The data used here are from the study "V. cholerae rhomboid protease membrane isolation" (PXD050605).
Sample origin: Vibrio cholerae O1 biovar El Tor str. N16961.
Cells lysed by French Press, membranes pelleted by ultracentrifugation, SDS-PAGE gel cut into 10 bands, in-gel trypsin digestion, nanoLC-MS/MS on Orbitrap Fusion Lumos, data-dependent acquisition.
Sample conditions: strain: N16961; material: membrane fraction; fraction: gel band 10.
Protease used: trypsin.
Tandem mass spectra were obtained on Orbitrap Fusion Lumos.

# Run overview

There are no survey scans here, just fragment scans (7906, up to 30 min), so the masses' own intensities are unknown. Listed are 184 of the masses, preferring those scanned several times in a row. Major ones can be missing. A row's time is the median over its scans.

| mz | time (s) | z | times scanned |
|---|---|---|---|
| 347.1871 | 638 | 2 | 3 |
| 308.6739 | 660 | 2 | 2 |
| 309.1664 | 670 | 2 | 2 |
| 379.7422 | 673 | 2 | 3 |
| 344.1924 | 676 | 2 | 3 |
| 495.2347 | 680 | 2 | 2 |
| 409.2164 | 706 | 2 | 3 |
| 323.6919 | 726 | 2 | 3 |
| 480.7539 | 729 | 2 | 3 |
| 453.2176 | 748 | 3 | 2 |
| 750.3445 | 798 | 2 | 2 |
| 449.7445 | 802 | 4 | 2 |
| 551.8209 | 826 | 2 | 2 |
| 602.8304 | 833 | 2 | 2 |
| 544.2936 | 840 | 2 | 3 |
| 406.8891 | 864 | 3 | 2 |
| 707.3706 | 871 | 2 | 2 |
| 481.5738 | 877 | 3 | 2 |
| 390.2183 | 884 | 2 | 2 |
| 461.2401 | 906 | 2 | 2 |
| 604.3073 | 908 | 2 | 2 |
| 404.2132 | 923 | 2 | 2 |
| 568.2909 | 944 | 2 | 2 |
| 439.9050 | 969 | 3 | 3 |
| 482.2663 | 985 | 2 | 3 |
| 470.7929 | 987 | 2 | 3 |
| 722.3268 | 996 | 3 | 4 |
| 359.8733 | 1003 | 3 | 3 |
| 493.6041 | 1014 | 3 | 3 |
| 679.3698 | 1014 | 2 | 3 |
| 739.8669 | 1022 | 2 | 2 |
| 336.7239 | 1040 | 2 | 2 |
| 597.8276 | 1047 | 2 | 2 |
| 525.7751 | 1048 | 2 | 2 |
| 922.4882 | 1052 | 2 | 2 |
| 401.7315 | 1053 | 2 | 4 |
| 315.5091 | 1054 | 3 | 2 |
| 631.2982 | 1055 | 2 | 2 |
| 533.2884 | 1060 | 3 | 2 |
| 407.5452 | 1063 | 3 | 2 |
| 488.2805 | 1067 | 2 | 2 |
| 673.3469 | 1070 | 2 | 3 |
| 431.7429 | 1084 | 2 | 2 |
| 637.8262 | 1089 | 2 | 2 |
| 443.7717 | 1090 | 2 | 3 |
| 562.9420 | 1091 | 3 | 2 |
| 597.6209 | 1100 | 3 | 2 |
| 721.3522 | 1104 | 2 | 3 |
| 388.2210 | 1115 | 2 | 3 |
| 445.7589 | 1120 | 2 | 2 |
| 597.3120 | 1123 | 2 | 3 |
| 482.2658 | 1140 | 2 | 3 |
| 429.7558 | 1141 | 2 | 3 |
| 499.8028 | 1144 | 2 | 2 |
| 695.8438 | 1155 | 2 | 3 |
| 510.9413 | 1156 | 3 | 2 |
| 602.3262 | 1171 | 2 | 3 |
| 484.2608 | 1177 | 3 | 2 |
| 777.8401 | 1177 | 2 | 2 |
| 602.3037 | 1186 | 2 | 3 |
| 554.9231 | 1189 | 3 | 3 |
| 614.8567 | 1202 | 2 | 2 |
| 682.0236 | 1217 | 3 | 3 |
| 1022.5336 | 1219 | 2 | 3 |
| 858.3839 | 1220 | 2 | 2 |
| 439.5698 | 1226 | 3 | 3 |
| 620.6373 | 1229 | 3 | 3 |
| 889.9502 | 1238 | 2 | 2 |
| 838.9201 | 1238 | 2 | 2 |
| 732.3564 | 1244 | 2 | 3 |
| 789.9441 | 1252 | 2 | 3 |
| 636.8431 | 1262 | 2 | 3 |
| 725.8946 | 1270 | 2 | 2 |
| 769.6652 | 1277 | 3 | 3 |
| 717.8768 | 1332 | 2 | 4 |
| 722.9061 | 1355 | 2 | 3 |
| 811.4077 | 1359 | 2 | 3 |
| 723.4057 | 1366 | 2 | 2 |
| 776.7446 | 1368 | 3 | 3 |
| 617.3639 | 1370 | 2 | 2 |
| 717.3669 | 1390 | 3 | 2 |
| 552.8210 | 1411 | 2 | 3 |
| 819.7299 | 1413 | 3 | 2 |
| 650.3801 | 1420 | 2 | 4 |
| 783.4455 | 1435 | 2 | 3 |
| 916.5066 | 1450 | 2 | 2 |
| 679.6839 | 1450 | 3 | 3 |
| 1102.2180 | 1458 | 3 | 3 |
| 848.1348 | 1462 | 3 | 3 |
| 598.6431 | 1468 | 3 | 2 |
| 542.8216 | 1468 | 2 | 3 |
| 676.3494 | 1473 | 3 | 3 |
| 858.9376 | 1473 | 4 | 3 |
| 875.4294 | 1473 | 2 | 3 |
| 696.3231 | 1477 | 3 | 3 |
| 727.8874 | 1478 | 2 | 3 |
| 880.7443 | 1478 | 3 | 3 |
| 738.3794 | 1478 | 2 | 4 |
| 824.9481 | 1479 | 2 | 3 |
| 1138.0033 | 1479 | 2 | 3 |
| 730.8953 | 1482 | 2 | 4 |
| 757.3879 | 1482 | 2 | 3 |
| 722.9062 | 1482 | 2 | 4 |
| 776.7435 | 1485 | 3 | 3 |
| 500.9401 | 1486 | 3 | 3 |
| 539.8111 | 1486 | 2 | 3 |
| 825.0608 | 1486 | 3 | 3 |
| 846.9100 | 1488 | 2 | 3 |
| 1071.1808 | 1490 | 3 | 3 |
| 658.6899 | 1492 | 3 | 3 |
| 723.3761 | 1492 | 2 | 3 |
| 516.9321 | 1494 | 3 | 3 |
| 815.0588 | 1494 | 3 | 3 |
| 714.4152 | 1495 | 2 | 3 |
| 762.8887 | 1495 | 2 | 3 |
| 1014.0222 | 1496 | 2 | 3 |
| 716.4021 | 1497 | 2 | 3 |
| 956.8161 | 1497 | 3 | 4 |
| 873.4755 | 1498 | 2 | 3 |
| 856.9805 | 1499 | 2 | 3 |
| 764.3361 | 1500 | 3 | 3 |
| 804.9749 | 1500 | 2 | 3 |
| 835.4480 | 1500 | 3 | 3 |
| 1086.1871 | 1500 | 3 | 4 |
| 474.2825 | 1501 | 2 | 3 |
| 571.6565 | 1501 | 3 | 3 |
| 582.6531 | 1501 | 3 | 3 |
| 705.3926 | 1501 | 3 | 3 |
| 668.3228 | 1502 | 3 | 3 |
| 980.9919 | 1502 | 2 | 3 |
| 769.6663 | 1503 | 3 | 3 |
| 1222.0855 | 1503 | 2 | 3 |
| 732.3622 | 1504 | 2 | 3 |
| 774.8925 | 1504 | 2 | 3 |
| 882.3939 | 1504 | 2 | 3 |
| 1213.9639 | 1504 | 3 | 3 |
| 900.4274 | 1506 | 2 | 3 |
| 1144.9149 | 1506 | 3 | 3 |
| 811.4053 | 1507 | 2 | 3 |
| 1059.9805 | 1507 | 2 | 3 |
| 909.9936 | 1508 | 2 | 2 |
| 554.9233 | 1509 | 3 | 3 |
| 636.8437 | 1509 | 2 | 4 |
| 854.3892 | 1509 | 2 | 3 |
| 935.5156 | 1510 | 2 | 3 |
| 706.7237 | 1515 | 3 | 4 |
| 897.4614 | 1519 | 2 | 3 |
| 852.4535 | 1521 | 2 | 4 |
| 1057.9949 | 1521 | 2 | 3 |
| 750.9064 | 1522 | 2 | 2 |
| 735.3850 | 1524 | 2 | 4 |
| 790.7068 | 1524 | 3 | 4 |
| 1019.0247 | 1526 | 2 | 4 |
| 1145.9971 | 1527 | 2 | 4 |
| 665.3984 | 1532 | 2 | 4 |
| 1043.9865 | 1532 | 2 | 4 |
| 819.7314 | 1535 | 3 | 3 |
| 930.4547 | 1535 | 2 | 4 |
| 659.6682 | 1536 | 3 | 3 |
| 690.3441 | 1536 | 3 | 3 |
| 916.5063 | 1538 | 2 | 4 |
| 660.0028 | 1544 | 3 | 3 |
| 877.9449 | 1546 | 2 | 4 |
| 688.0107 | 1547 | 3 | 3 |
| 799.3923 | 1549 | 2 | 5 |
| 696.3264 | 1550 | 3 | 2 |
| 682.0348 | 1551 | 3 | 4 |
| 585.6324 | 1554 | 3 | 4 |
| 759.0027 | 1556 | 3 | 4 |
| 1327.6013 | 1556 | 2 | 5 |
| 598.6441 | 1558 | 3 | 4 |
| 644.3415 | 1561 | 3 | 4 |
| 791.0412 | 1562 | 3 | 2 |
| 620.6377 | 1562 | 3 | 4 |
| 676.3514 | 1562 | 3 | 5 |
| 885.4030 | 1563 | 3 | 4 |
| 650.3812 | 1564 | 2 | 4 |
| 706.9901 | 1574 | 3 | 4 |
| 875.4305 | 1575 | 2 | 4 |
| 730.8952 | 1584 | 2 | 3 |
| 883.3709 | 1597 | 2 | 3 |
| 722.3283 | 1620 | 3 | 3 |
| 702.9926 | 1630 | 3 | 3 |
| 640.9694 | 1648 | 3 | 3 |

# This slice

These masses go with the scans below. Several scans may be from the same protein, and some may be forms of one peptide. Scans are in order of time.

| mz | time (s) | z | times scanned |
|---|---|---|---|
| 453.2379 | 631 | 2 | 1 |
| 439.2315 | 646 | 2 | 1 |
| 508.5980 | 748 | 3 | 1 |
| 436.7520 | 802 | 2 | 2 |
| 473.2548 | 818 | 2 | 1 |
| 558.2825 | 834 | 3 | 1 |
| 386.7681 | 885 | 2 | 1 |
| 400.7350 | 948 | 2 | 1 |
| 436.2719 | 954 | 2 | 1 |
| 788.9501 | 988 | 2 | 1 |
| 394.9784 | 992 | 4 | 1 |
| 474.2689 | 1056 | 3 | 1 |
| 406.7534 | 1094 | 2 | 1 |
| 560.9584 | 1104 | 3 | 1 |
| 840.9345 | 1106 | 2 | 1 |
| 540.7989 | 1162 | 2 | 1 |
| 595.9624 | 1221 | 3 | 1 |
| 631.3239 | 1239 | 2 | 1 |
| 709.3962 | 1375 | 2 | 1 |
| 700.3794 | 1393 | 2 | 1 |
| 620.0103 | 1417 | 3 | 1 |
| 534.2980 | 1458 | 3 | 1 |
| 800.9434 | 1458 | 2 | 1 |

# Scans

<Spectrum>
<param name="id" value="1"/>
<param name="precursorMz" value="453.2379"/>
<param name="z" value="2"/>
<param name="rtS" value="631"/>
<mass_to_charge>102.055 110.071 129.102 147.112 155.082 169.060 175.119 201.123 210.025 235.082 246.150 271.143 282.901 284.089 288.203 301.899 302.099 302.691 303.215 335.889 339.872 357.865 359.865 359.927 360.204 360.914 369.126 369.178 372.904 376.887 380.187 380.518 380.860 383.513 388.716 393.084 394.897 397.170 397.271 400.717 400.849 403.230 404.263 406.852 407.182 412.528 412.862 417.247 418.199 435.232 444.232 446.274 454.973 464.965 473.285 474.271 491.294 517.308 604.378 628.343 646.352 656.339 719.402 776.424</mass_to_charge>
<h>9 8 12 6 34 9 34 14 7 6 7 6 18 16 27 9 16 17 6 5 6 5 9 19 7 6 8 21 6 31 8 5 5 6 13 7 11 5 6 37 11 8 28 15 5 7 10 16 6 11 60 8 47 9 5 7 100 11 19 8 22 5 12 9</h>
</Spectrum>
Peak annotations: 102.055 = a1, 169.060 = b2-H2O, 175.119 = y1, 201.123 = int. IS, 246.150 = y4(2+), 284.089 = b3-H2O, 302.099 = b3, 302.691 = y5(2+), 303.215 = y2, 360.204 = y6(2+), 388.716 = y7(2+), 397.170 = b4-H2O, 404.263 = y3, 444.232 = prec-H2O(2+), 473.285 = y4-H2O, 474.271 = y4-NH3, 491.294 = y4, 604.378 = y5, 719.402 = y6, 776.424 = y7
Assignment: EGDISTKR
Assignment confidence: near certain, 99%
Other contenders: none close

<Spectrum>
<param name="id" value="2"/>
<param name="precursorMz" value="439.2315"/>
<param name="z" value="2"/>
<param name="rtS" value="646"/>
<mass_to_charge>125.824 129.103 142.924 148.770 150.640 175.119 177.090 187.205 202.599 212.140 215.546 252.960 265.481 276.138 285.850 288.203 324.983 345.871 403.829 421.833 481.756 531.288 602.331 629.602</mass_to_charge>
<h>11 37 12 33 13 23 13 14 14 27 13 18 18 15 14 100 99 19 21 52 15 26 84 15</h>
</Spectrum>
Peak annotations: 175.119 = y1, 212.140 = b2-CH4SO, 276.138 = b2, 288.203 = y2, 531.288 = y4, 602.331 = y5
Assignment: M(ox)KAQDLR
Assignment confidence: near certain, 98%
Other contenders: none close

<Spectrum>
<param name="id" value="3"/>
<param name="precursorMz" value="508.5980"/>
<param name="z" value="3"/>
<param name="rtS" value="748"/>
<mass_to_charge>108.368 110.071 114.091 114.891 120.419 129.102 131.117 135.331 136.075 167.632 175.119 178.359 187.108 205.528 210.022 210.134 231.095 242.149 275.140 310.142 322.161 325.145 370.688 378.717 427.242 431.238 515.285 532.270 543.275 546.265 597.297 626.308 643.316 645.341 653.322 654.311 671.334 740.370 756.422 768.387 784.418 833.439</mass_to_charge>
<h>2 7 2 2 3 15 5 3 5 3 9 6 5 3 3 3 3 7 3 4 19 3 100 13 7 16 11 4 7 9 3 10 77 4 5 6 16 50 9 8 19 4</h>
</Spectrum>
Peak annotations: 110.071 = Imm-H, 129.102 = y1-H2O, 136.075 = Imm-Y, 322.161 = y5(2+), 370.688 = y6(2+), 643.316 = y5, 740.370 = y6
Assignment: KMKHMKPYTTMK
Assignment confidence: long shot, 25%
Other contenders: none close

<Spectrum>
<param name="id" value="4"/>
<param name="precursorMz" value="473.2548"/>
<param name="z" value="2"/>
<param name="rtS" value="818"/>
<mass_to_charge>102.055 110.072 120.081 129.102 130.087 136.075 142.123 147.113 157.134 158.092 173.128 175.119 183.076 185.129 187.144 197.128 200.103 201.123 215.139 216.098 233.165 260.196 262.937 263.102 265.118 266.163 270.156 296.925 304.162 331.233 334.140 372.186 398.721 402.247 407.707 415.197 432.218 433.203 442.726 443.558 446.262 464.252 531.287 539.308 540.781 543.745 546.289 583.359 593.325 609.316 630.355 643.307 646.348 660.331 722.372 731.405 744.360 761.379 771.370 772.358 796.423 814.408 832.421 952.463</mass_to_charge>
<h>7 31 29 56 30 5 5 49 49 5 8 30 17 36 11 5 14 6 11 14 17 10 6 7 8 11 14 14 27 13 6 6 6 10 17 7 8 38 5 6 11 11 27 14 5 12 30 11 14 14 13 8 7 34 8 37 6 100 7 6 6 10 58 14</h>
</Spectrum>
Peak annotations: 102.055 = Imm-E, 157.134 = a2, 158.092 = y1-NH3, 175.119 = y1, 185.129 = b2, 216.098 = int. TN, 304.162 = y2, 372.186 = y6-H2O(2+), 407.707 = y7-H2O(2+), 415.197 = y3-H2O, 433.203 = y3, 464.252 = prec-H2O(2+), 546.289 = y4, 643.307 = y5-NH3, 660.331 = y5, 744.360 = y6-NH3, 761.379 = y6, 814.408 = y7-H2O, 832.421 = y7
Assignment: LATNIEER
Assignment confidence: near certain, 99%
Other contenders: none close

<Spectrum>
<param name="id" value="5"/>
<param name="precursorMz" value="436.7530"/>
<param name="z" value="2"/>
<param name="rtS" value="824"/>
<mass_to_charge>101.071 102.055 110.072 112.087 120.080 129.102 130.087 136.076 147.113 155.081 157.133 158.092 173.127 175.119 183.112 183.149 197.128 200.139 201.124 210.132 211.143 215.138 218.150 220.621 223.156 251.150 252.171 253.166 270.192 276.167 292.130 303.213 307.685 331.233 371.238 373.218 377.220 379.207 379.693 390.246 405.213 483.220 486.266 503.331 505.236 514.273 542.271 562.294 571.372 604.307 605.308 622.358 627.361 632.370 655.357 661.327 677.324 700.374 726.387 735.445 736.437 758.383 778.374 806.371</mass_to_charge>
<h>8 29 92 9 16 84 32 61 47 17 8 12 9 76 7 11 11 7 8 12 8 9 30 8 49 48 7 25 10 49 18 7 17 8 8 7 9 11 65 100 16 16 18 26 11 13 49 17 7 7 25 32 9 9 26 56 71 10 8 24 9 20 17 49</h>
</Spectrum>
Peak annotations: 110.072 = Imm-H, 129.102 = y1-H2O, 130.087 = y1-NH3, 136.076 = Imm-Y, 147.113 = y1, 200.139 = y2-H2O, 201.124 = y2-NH3, 218.150 = y2, 223.156 = a2, 251.150 = b2, 292.130 = int. GAY, 331.233 = y3, 379.207 = b4, 405.213 = int. LGAY, 514.273 = a5, 542.271 = b5, 622.358 = y6, 627.361 = a6, 655.357 = b6, 726.387 = b7, 735.445 = y7
Assignment: HLGAYIAK
Assignment confidence: near certain, 99%
Other contenders: none close

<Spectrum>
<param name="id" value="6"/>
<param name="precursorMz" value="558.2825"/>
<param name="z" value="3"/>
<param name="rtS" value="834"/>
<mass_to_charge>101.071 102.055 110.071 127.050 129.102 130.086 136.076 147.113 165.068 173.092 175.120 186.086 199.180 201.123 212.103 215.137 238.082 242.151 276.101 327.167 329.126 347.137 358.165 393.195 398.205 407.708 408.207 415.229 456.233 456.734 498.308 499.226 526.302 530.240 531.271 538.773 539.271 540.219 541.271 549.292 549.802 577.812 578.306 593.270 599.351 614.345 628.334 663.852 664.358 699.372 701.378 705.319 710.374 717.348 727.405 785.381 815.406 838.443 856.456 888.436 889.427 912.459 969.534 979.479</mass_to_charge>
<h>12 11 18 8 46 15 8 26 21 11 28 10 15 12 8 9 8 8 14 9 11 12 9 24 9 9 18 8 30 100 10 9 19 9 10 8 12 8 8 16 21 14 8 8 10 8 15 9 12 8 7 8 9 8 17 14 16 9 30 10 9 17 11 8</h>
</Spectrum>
Peak annotations: 101.071 = Imm-Q, 110.071 = Imm-H, 129.102 = y1-H2O, 130.086 = y1-NH3, 147.113 = y1, 212.103 = b2-CH4SO, 276.101 = b2, 329.126 = b3-H2O, 347.137 = b3, 498.308 = y4, 577.812 = y10(2+), 599.351 = y5, 628.334 = y11(2+), 663.852 = y12(2+), 664.358 = y12(2+) M+1, 699.372 = y13(2+), 710.374 = y6-NH3, 727.405 = y6, 838.443 = y7-H2O, 856.456 = y7, 969.534 = y8
Assignment: M(ox)QAATGQLQ(deam)QTHTLK
Assignment confidence: very likely, 95%
Other contenders: none close

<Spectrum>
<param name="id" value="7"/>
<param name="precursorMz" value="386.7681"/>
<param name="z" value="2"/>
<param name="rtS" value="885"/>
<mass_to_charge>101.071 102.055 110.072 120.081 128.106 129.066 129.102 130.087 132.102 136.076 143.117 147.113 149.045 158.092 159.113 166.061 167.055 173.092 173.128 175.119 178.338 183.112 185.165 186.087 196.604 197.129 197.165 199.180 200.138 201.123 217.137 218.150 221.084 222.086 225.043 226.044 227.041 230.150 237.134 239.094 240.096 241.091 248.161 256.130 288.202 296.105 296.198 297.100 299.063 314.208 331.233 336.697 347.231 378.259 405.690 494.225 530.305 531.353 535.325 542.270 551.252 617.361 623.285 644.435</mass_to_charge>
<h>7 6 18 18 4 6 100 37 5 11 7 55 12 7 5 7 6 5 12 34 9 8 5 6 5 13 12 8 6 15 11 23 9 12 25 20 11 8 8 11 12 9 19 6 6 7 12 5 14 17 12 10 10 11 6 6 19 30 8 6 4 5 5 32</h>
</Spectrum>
Peak annotations: 129.102 = y1-H2O, 130.087 = y1-NH3, 147.113 = y1, 200.138 = y2-H2O, 201.123 = y2-NH3, 218.150 = y2, 314.208 = y3-NH3, 331.233 = y3, 378.259 = prec-NH3(2+), 531.353 = y5, 644.435 = y6
Assignment: KLSILAK
Assignment confidence: very likely, 85%
Other contenders: KISLLAK - long shot, 10%
I/L variants: identical fragment masses.

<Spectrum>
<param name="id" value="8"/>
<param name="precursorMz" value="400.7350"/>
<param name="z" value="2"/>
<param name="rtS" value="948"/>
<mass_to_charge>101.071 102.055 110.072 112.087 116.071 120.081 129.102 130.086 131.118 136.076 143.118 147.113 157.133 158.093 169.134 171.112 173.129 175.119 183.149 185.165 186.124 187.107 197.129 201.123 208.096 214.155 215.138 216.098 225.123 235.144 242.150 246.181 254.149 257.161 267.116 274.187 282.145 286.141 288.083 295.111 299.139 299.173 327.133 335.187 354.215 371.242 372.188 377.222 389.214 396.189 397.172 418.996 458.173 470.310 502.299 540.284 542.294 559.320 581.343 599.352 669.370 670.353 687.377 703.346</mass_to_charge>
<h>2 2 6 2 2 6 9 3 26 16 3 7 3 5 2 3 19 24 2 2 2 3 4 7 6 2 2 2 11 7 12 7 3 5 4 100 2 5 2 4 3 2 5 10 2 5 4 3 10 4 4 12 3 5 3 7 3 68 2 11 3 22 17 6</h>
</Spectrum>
Peak annotations: 101.071 = Imm-Q, 112.087 = Imm-R-NH3, 143.118 = int. GL-CO, 158.093 = y1-NH3, 171.112 = int. GL, 175.119 = y1, 214.155 = a2, 225.123 = b2-NH3, 242.150 = b2, 257.161 = y2-NH3, 274.187 = y2, 282.145 = b3-NH3, 286.141 = int. GLD, 299.173 = b3, 335.187 = y6-H2O(2+), 372.188 = y3-NH3, 389.214 = y3, 502.299 = y4, 542.294 = y5-NH3, 559.320 = y5, 669.370 = y6-H2O, 670.353 = y6-NH3, 687.377 = y6
Assignment: LQGLDVR
Assignment confidence: near certain, 99%
Other contenders: none close

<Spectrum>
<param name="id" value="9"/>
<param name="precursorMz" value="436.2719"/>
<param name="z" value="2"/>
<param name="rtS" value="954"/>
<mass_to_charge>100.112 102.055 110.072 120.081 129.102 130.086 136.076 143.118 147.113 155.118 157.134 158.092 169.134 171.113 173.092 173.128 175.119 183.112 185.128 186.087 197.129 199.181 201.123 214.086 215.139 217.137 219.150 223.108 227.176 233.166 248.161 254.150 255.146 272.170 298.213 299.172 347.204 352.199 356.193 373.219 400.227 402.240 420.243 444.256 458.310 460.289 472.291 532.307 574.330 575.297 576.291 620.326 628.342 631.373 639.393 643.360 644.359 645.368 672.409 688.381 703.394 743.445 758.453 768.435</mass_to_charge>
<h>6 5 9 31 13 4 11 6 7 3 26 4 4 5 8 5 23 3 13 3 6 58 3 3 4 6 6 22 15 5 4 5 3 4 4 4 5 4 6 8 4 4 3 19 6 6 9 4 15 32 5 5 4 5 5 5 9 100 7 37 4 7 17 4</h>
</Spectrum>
Peak annotations: 158.092 = y1-NH3, 175.119 = y1, 199.181 = a2, 227.176 = b2, 298.213 = b3, 299.172 = int. IAN, 347.204 = y3, 460.289 = y4, 574.330 = y5, 628.342 = y6-NH3, 645.368 = y6, 758.453 = y7
Assignment: IIANLTAR
Assignment confidence: near certain, 99%
Other contenders: none close

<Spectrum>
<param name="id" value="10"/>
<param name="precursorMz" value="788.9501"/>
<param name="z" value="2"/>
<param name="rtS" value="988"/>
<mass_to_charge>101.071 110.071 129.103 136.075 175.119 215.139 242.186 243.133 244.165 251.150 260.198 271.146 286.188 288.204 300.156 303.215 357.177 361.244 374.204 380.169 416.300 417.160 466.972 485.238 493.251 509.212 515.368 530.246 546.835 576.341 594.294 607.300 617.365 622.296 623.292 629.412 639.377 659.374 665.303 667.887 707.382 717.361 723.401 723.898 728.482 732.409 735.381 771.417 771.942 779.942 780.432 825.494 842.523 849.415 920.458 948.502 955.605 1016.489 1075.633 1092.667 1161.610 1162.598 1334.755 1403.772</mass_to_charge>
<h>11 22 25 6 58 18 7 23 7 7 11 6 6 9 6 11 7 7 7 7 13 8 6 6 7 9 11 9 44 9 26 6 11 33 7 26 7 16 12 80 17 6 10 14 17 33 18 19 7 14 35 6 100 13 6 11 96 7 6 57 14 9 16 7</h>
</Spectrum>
Peak annotations: 101.071 = Imm-Q, 110.071 = Imm-H, 175.119 = y1, 215.139 = a2, 242.186 = int. LK, 243.133 = b2, 251.150 = int. HL, 286.188 = y2-NH3, 300.156 = b3, 303.215 = y2, 357.177 = b4, 380.169 = int. GGQH, 416.300 = y3, 485.238 = b5, 493.251 = int. QHLN, 515.368 = y4, 546.835 = y9(2+), 622.296 = b6, 629.412 = y5, 639.377 = y11(2+), 659.374 = y12-NH3(2+), 667.887 = y12(2+), 707.382 = a7, 723.401 = y13-H2O(2+), 723.898 = y13-NH3(2+), 728.482 = y6, 732.409 = y13(2+), 735.381 = b7, 779.942 = prec-H2O(2+), 780.432 = prec-NH3(2+), 825.494 = y7-NH3, 842.523 = y7, 849.415 = b8, 948.502 = b9, 955.605 = y8, 1075.633 = y9-NH3, 1092.667 = y9, 1161.610 = b11, 1334.755 = y12
Assignment: IEGGQHLNVNVLKR
Assignment confidence: near certain, 99%
Other contenders: none close

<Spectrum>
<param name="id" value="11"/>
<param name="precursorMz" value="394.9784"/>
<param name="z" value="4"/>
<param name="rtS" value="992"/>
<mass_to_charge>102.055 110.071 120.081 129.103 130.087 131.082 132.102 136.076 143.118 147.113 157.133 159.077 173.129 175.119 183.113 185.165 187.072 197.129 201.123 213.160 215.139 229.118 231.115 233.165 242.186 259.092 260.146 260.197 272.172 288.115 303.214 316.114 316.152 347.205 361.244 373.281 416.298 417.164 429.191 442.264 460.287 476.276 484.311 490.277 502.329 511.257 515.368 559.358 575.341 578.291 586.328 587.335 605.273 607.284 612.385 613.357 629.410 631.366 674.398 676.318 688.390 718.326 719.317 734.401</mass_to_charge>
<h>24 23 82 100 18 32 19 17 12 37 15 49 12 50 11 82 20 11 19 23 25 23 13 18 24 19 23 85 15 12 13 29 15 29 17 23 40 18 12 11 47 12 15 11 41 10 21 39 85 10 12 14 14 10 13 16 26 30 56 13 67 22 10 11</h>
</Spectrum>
The same neutral mass as scan 10, in a different charge state and at about the same time. The peaks in common include scan 10's y1, y2, y3, y4 and y5.
Peak annotations: 102.055 = Imm-E, 110.071 = Imm-H, 175.119 = y1, 215.139 = a2, 303.214 = y2, 416.298 = y3, 515.368 = y4, 605.273 = b6-NH3, 612.385 = y5-NH3, 629.410 = y5
Assignment: IEGGQHLNVNVLKR
Assignment confidence: very likely, 90%
Other contenders: none close

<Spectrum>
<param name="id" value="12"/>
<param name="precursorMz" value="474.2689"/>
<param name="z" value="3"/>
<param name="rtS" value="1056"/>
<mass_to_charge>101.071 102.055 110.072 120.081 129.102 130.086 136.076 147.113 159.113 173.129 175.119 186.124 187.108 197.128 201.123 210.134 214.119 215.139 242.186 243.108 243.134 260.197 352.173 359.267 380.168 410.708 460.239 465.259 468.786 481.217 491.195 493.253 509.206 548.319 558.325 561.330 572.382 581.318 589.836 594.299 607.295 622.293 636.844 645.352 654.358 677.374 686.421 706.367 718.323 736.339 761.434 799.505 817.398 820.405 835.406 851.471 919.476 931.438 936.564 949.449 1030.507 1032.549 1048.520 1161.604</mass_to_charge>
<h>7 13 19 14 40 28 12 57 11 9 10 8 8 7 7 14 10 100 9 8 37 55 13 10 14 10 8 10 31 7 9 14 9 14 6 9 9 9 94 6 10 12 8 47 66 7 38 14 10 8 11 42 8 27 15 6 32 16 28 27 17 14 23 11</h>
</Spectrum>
Relative to scan 11, the neutral mass is about 156.10 Da lighter. Shifted by that mass: that scan's y2 to 147.113 (y1 here), y3 to 260.197 (y2 here), y4 to 359.267 (y3 here).
Peak annotations: 101.071 = Imm-Q, 102.055 = Imm-E, 110.072 = Imm-H, 129.102 = y1-H2O, 130.086 = y1-NH3, 147.113 = y1, 186.124 = int. NV-CO, 214.119 = int. NV, 215.139 = a2, 242.186 = y2-H2O, 243.108 = int. GGQ, 243.134 = b2, 260.197 = y2, 359.267 = y3, 380.168 = int. GGQH, 468.786 = y8(2+), 493.253 = int. QHLN, 561.330 = y10(2+), 572.382 = y5, 581.318 = y11-NH3(2+), 589.836 = y11(2+), 594.299 = a6, 622.293 = b6, 645.352 = y12-H2O(2+), 654.358 = y12(2+), 686.421 = y6, 799.505 = y7, 936.564 = y8, 1161.604 = b11
Assignment: IEGGQHLNVNVLK
Assignment confidence: near certain, 99%
Other contenders: none close

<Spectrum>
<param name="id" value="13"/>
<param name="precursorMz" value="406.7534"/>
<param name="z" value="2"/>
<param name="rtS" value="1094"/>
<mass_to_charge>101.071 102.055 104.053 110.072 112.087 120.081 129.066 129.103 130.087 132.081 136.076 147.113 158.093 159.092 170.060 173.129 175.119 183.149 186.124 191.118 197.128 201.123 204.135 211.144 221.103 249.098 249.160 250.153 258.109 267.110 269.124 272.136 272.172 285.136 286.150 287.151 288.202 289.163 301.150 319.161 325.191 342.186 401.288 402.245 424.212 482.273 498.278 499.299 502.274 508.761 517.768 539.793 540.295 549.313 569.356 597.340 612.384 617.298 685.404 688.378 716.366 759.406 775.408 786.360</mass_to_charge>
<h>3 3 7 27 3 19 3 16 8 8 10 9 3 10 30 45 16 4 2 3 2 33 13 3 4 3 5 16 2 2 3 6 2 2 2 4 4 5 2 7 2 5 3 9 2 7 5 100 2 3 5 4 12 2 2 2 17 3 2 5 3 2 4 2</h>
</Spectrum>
Peak annotations: 112.087 = Imm-R-NH3, 158.093 = y1-NH3, 173.129 = a2, 175.119 = y1, 183.149 = int. IP-CO, 201.123 = b2, 211.144 = int. IP, 250.153 = y4(2+), 272.136 = y2-NH3, 289.163 = y2, 402.245 = y3, 482.273 = y4-NH3, 499.299 = y4, 612.384 = y5
Assignment: SLIPLNR
Assignment confidence: very likely, 85%
Other contenders: none close

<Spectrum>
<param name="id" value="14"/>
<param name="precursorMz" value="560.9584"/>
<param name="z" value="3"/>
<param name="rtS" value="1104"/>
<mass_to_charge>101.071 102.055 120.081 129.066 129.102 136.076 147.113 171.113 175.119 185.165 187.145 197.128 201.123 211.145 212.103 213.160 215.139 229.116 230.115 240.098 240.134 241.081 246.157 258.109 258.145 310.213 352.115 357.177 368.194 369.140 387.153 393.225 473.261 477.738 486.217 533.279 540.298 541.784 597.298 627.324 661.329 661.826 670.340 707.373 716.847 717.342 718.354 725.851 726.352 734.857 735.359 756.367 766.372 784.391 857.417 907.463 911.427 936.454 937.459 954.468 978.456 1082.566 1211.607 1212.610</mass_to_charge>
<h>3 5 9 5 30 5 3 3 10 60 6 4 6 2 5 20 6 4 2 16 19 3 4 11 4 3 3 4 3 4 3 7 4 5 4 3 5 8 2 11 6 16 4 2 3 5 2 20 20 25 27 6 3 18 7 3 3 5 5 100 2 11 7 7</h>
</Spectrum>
Peak annotations: 101.071 = Imm-Q, 102.055 = Imm-E, 120.081 = Imm-F, 175.119 = y1, 185.165 = a2, 201.123 = int. VE-CO, 213.160 = b2, 229.116 = int. VE, 230.115 = int. EQ-CO, 240.098 = int. EQ-H2O, 240.134 = int. EK-H2O, 246.157 = y2, 258.109 = int. EQ, 258.145 = int. EK, 357.177 = int. VEQ, 369.140 = int. EQE-H2O, 387.153 = int. EQE, 393.225 = y3, 477.738 = y8(2+), 486.217 = int. VEQE, 540.298 = y4, 541.784 = y9(2+), 597.298 = y10-H2O(2+), 627.324 = y5, 661.329 = y11-H2O(2+), 661.826 = y11-NH3(2+), 670.340 = y11(2+), 718.354 = b12(2+), 725.851 = y12-H2O(2+), 726.352 = y12-H2O(2+) M+1, 734.857 = y12(2+), 735.359 = y12(2+) M+1, 756.367 = y6, 784.391 = y13(2+), 857.417 = y7, 936.454 = y8-H2O, 937.459 = y8-H2O M+1, 954.468 = y8, 1082.566 = y9, 1211.607 = y10, 1212.610 = y10 M+1
Assignment: IVEQEKPTESFFAR
Assignment confidence: near certain, 99%
Other contenders: none close

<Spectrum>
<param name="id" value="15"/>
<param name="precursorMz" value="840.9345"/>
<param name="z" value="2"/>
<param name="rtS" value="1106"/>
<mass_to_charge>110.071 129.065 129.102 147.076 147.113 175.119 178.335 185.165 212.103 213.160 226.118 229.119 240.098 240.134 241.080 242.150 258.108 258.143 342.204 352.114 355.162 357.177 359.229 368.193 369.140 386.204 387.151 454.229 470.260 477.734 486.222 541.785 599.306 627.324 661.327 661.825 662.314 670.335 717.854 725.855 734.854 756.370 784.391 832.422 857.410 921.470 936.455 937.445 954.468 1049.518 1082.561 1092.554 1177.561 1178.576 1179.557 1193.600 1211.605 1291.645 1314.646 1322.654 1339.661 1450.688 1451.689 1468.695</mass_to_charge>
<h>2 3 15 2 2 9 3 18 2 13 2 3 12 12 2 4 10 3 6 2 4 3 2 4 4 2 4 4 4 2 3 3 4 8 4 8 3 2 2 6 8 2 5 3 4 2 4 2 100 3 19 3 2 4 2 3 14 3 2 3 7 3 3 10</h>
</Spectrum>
The same neutral mass as scan 14, in a different charge state and at about the same time. Shared peaks include that scan's y8, y8(2+), y9, y9(2+), y10, y11(2+), y12(2+) and y13(2+).
Peak annotations: 175.119 = y1, 185.165 = a2, 213.160 = b2, 229.119 = int. VE, 240.098 = int. EQ-H2O, 240.134 = int. EK-H2O, 258.108 = int. EQ, 258.143 = int. EK, 342.204 = b3, 357.177 = int. VEQ, 368.193 = int. QEK-H2O, 369.140 = int. EQE-H2O, 386.204 = int. QEK, 387.151 = int. EQE, 470.260 = b4, 477.734 = y8(2+), 486.222 = int. VEQE, 541.785 = y9(2+), 599.306 = b5, 627.324 = y5, 661.327 = y11-H2O(2+), 661.825 = y11-NH3(2+), 670.335 = y11(2+), 725.855 = y12-H2O(2+), 734.854 = y12(2+), 756.370 = y6, 784.391 = y13(2+), 832.422 = prec-NH3(2+), 857.410 = y7, 936.455 = y8-H2O, 937.445 = y8-NH3, 954.468 = y8, 1082.561 = y9, 1193.600 = y10-H2O, 1211.605 = y10, 1339.661 = y11, 1450.688 = y12-H2O, 1451.689 = y12-NH3, 1468.695 = y12
Assignment: IVEQEKPTESFFAR
Assignment confidence: near certain, 99%
Other contenders: none close

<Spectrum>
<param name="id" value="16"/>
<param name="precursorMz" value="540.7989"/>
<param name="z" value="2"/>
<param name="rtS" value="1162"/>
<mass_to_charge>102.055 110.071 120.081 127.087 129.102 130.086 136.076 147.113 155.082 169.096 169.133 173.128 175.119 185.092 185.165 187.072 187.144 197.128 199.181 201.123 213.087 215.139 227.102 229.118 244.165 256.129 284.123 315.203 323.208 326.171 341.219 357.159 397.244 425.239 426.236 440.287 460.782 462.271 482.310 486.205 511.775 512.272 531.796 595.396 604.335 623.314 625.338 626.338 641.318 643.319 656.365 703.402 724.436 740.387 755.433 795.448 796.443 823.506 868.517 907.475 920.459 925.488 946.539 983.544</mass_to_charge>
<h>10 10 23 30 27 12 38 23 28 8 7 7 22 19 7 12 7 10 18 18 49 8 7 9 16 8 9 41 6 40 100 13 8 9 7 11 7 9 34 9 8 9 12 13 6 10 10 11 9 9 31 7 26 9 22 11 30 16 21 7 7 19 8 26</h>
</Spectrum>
Peak annotations: 102.055 = Imm-E, 129.102 = y1-H2O, 130.086 = y1-NH3, 147.113 = y1, 185.092 = a2, 213.087 = b2, 244.165 = y2, 323.208 = y3-H2O, 326.171 = b3, 341.219 = y3, 397.244 = a4, 425.239 = b4, 440.287 = y4, 512.272 = b5, 531.796 = prec-H2O(2+), 641.318 = b6, 656.365 = y6, 740.387 = b7, 755.433 = y7, 868.517 = y8, 983.544 = y9
Assignment: PDLVSEVPPK
Assignment confidence: near certain, 99%
Other contenders: none close

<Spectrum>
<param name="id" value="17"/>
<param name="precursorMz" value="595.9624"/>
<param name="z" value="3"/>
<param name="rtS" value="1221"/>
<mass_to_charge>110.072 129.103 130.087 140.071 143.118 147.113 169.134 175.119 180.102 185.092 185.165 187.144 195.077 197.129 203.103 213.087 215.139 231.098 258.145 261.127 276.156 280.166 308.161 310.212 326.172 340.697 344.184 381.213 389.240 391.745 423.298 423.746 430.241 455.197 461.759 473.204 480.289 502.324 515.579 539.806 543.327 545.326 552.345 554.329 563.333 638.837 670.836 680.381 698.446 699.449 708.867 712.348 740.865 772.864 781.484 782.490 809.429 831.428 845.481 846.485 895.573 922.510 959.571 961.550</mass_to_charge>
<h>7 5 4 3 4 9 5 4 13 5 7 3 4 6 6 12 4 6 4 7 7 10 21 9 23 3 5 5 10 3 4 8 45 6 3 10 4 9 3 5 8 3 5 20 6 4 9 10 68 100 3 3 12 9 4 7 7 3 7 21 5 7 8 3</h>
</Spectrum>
Peak annotations: 110.072 = Imm-H, 175.119 = y1, 340.697 = y6(2+), 430.241 = y4, 461.759 = y8(2+), 515.579 = y14(3+), 539.806 = y10(2+), 543.327 = y5, 638.837 = y12-CH4SO(2+), 670.836 = y12(2+), 680.381 = y6, 740.865 = y14-CH4SO(2+), 772.864 = y14(2+), 809.429 = y7, 922.510 = y8
Assignment: AGLGM(ox)M(ox)DGVLEHIPSAR
Assignment confidence: very likely, 90%
Other contenders: none close
Likely interfering peptide: ETLM(ox)PVLLEK (2+, m/z 594.83): 147.113 = y1, 231.098 = b2, 276.156 = y2, 344.184 = b3, 389.240 = y3, 502.324 = y4, 698.446 = y6, 845.481 = y7

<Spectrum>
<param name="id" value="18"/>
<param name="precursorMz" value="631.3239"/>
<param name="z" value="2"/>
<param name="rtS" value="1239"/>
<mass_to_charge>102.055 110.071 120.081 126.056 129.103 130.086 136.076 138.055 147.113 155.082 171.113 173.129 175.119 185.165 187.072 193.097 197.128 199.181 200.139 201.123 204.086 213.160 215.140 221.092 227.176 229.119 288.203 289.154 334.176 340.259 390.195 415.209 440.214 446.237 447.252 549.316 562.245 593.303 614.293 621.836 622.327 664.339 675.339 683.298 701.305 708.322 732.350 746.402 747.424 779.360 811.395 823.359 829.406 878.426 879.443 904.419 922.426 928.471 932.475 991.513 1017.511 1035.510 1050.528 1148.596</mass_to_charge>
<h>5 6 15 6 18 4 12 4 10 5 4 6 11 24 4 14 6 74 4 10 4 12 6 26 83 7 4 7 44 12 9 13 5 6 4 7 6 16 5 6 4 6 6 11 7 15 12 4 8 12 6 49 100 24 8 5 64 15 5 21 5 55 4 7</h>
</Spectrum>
Peak annotations: 129.103 = y1-H2O, 130.086 = y1-NH3, 136.076 = Imm-Y, 147.113 = y1, 193.097 = a2, 221.092 = b2, 334.176 = b3, 390.195 = y4, 415.209 = y9(2+), 440.214 = int. PGLGD, 562.245 = y6, 622.327 = prec-H2O(2+), 675.339 = y7, 732.350 = y8, 811.395 = y9-H2O, 829.406 = y9, 928.471 = y10
Assignment: GYIVPGLGDAGDK
Assignment confidence: near certain, 99%
Other contenders: none close

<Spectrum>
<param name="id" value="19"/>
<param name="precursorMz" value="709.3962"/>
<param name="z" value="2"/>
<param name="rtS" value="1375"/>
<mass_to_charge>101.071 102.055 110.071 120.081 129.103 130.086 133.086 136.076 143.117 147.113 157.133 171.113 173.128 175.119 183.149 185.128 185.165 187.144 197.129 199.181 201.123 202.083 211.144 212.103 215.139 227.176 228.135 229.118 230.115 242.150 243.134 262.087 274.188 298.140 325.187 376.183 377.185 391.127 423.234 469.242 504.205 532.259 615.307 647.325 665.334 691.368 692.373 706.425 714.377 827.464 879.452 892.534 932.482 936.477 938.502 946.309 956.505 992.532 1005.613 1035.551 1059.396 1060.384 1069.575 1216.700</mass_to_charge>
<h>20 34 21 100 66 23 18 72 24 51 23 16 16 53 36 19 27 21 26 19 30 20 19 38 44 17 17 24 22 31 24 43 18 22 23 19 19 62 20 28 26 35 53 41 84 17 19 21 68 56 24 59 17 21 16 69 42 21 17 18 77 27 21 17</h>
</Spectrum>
Peak annotations: 120.081 = Imm-F, 175.119 = y1, 202.083 = b2, 706.425 = y6, 892.534 = y8, 1005.613 = y9, 1216.700 = y11
Assignment: SNPNISVLTLGFR
Assignment confidence: very likely, 90%
Other contenders: none close

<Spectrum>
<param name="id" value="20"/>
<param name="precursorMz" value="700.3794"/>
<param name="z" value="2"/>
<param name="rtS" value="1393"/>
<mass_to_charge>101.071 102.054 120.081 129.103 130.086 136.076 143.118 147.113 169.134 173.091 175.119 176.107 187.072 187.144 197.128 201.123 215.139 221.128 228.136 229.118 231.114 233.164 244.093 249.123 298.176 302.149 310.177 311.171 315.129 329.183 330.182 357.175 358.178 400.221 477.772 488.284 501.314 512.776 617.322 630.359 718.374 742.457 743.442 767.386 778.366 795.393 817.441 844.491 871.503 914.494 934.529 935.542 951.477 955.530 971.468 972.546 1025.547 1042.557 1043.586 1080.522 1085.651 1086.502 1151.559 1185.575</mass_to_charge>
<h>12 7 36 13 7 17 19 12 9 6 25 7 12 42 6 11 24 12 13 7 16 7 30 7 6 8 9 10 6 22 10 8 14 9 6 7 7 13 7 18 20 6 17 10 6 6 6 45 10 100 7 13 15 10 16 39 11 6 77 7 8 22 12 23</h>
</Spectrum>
Peak annotations: 101.071 = Imm-Q, 102.054 = Imm-E, 175.119 = y1, 187.072 = b2, 244.093 = b3, 329.183 = a4, 357.175 = b4, 477.772 = y8-H2O(2+), 501.314 = y4, 630.359 = y5, 743.442 = y6, 844.491 = y7, 955.530 = y8-NH3, 972.546 = y8, 1043.586 = y9
Assignment: GEGIAQTIENIVR
Assignment confidence: near certain, 99%
Other contenders: none close

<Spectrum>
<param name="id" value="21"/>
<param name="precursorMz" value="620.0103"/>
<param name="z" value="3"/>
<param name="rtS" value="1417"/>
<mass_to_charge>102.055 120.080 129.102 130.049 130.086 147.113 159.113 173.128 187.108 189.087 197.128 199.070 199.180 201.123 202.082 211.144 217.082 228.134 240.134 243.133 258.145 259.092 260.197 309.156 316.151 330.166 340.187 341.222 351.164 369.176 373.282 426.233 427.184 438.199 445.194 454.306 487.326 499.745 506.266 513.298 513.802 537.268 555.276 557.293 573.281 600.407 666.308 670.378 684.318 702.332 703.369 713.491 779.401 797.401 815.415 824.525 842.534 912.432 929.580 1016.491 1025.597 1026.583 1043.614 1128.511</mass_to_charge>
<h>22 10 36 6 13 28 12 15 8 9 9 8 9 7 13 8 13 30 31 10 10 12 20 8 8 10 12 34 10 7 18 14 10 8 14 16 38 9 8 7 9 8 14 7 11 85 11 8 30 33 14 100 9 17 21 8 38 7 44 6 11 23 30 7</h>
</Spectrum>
Peak annotations: 102.055 = a1, 129.102 = y1-H2O, 130.086 = y1-NH3, 147.113 = y1, 159.113 = int. SV-CO, 187.108 = int. SV, 189.087 = int. SE-CO, 199.070 = int. SE-H2O, 202.082 = int. NS, 217.082 = int. SE, 228.134 = int. LN, 240.134 = b2-H2O, 243.133 = int. EL, 258.145 = b2, 259.092 = int. EE, 260.197 = y2, 316.151 = int. SVE, 330.166 = int. SEL, 373.282 = y3, 426.233 = b4-H2O, 445.194 = int. SVEE, 454.306 = int. LLNL, 487.326 = y4, 499.745 = b9-H2O(2+), 513.298 = y9-H2O(2+), 513.802 = y9-NH3(2+), 555.276 = b5-H2O, 573.281 = b5, 600.407 = y5, 684.318 = b6-H2O, 702.332 = b6, 713.491 = y6, 797.401 = b7-H2O, 815.415 = b7, 824.525 = y7-H2O, 842.534 = y7, 912.432 = b8-NH3, 1016.491 = b9, 1025.597 = y9-H2O, 1026.583 = y9-NH3, 1043.614 = y9, 1128.511 = b10-NH3
Assignment: EKSVEELNSELLNLLK
Assignment confidence: near certain, 99%
Other contenders: none close

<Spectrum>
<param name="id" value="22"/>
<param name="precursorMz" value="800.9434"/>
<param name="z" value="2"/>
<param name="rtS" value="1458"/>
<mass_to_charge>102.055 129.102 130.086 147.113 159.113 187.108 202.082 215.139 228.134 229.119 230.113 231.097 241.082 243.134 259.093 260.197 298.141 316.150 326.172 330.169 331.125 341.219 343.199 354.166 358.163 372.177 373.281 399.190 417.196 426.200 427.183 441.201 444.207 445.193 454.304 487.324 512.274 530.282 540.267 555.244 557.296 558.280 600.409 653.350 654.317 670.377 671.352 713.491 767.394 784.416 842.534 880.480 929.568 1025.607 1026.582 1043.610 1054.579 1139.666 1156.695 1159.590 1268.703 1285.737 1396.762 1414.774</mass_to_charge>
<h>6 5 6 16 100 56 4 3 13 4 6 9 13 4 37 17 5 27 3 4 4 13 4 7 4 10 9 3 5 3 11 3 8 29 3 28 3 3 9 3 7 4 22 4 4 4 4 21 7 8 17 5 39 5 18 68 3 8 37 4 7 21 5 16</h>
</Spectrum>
Compared with scan 21, the neutral mass is about 257.14 Da lighter. Shared peaks include scan 21's y1, y2, y3, y4, y5, y6, y7 and y9. Moved by the same mass: that scan's b5 to 316.150 (b3 here), b6 to 445.193 (b4 here), b7 to 558.280 (b5 here).
Peak annotations: 102.055 = Imm-E, 129.102 = y1-H2O, 130.086 = y1-NH3, 147.113 = y1, 159.113 = a2, 187.108 = b2, 202.082 = int. NS, 215.139 = int. EL-CO, 228.134 = int. LN, 229.119 = int. VE, 231.097 = int. EE-CO, 241.082 = int. EE-H2O, 243.134 = int. EL, 259.093 = int. EE, 260.197 = y2, 298.141 = b3-H2O, 316.150 = b3, 330.169 = int. SEL, 331.125 = int. NSE, 341.219 = int. LLN, 354.166 = int. EEL-H2O, 358.163 = int. VEE, 372.177 = int. EEL, 373.281 = y3, 417.196 = a4, 427.183 = b4-H2O, 444.207 = int. ELNS, 445.193 = b4, 454.304 = int. LLNL, 487.324 = y4, 530.282 = a5, 540.267 = b5-H2O, 558.280 = b5, 600.409 = y5, 713.491 = y6, 842.534 = y7, 929.568 = y8, 1025.607 = y9-H2O, 1026.582 = y9-NH3, 1043.610 = y9, 1139.666 = y10-NH3, 1156.695 = y10, 1268.703 = y11-NH3, 1285.737 = y11, 1396.762 = y12-H2O, 1414.774 = y12
Assignment: SVEELNSELLNLLK
Assignment confidence: near certain, 99%
Other contenders: none close

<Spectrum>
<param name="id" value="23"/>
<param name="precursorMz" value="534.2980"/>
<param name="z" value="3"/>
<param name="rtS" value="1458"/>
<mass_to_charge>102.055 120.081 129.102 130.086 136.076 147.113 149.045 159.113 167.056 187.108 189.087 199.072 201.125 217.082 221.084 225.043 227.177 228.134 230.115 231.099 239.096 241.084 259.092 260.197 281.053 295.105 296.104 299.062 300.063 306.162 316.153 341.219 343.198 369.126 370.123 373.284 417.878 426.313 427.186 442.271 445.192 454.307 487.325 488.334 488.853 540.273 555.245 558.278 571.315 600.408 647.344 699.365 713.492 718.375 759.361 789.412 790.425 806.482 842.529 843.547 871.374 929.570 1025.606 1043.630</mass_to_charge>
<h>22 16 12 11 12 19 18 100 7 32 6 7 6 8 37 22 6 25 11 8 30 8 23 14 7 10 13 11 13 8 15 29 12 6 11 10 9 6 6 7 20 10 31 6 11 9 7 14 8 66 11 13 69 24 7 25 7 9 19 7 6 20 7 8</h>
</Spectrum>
Same neutral mass as scan 22, at another charge and at about the same time. Recurring here: that scan's y1, y2, y3, y4, y5, y6, y7 and y8.
Peak annotations: 102.055 = Imm-E, 129.102 = y1-H2O, 130.086 = y1-NH3, 147.113 = y1, 159.113 = a2, 187.108 = b2, 189.087 = int. SE-CO, 199.072 = int. SE-H2O, 217.082 = int. SE, 227.177 = int. LL, 228.134 = int. LN, 231.099 = int. EE-CO, 241.084 = int. EE-H2O, 259.092 = int. EE, 260.197 = y2, 316.153 = b3, 341.219 = int. LLN, 373.284 = y3, 427.186 = b4-H2O, 445.192 = b4, 487.325 = y4, 540.273 = b5-H2O, 558.278 = b5, 600.408 = y5, 713.492 = y6, 759.361 = b7, 842.529 = y7, 871.374 = b8-NH3, 929.570 = y8, 1025.606 = y9-H2O
Assignment: SVEELNSELLNLLK
Assignment confidence: near certain, 99%
Other contenders: none close

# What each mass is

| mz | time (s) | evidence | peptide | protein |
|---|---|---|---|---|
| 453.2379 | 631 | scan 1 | EGDISTKR | upp |
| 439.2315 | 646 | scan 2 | M(ox)KAQDLR | rpmC |
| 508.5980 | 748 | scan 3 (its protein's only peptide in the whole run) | KMKHMKPYTTMK (only a guess) | Hydrolase, putative (Q9KL70), if the peptide is right (rests on one peptide) |
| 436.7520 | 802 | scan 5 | HLGAYIAK | nadA |
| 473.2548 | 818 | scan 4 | LATNIEER | upp |
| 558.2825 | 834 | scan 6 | M(ox)QAATGQLQ(deam)QTHTLK | rpmC |
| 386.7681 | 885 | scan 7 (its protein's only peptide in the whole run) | KLSILAK | DUF3081 domain-containing protein (Q9KKS6) (rests on one peptide) |
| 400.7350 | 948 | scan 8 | LQGLDVR | rimM |
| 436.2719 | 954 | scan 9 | IIANLTAR | ftsY |
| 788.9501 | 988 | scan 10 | IEGGQHLNVNVLKR | grcA |
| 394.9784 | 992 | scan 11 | IEGGQHLNVNVLKR | grcA |
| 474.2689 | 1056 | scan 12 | IEGGQHLNVNVLK | grcA |
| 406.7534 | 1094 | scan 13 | SLIPLNR | nadA |
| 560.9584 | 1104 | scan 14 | IVEQEKPTESFFAR | ftsY |
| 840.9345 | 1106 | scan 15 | IVEQEKPTESFFAR | ftsY |
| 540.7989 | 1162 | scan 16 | PDLVSEVPPK | Iron-containing alcohol dehydrogenase family protein RfbM (Q9KVA0) |
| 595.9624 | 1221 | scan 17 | AGLGM(ox)M(ox)DGVLEHIPSAR | upp |
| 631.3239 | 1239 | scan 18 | GYIVPGLGDAGDK | upp |
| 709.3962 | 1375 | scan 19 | SNPNISVLTLGFR | RfbG protein (Q9KVA4) |
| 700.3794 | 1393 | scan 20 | GEGIAQTIENIVR | RfbG protein (Q9KVA4) |
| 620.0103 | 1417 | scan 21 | EKSVEELNSELLNLLK | rpmC |
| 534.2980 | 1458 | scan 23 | SVEELNSELLNLLK | rpmC |
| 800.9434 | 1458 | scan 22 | SVEELNSELLNLLK | rpmC |

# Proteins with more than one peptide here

- Scans 1, 4, 17 and 18: 4 peptides of Uracil phosphoribosyltransferase (upp, Q9KPY7). These scans cover residues 20-27, 79-95, 117-124 and 191-203 of its 208 residues.
- Scans 2, 6, 21, 22 and 23: 4 peptides of Large ribosomal subunit protein uL29 (rpmC, Q9KNZ2). These scans cover residues 1-23 and 30-44 of its 63 residues.
- Scans 5 and 13: 2 peptides of Quinolinate synthase (nadA, Q9KR14). These scans cover residues 180-187 and 331-337 of its 353 residues.
- Scans 9, 14 and 15: 2 peptides of Signal recognition particle receptor FtsY (ftsY, Q9KVJ6). These scans cover residues 78-91 and 141-148 of its 391 residues.
- Scans 10, 11 and 12: 2 peptides of Autonomous glycyl radical cofactor (grcA, Q9KPK6). These scans cover residues 65-78 of its 125 residues.
- Scans 19 and 20: 2 peptides of RfbG protein (VC_0245, Q9KVA4). These scans cover residues 24-36 and 62-74 of its 463 residues.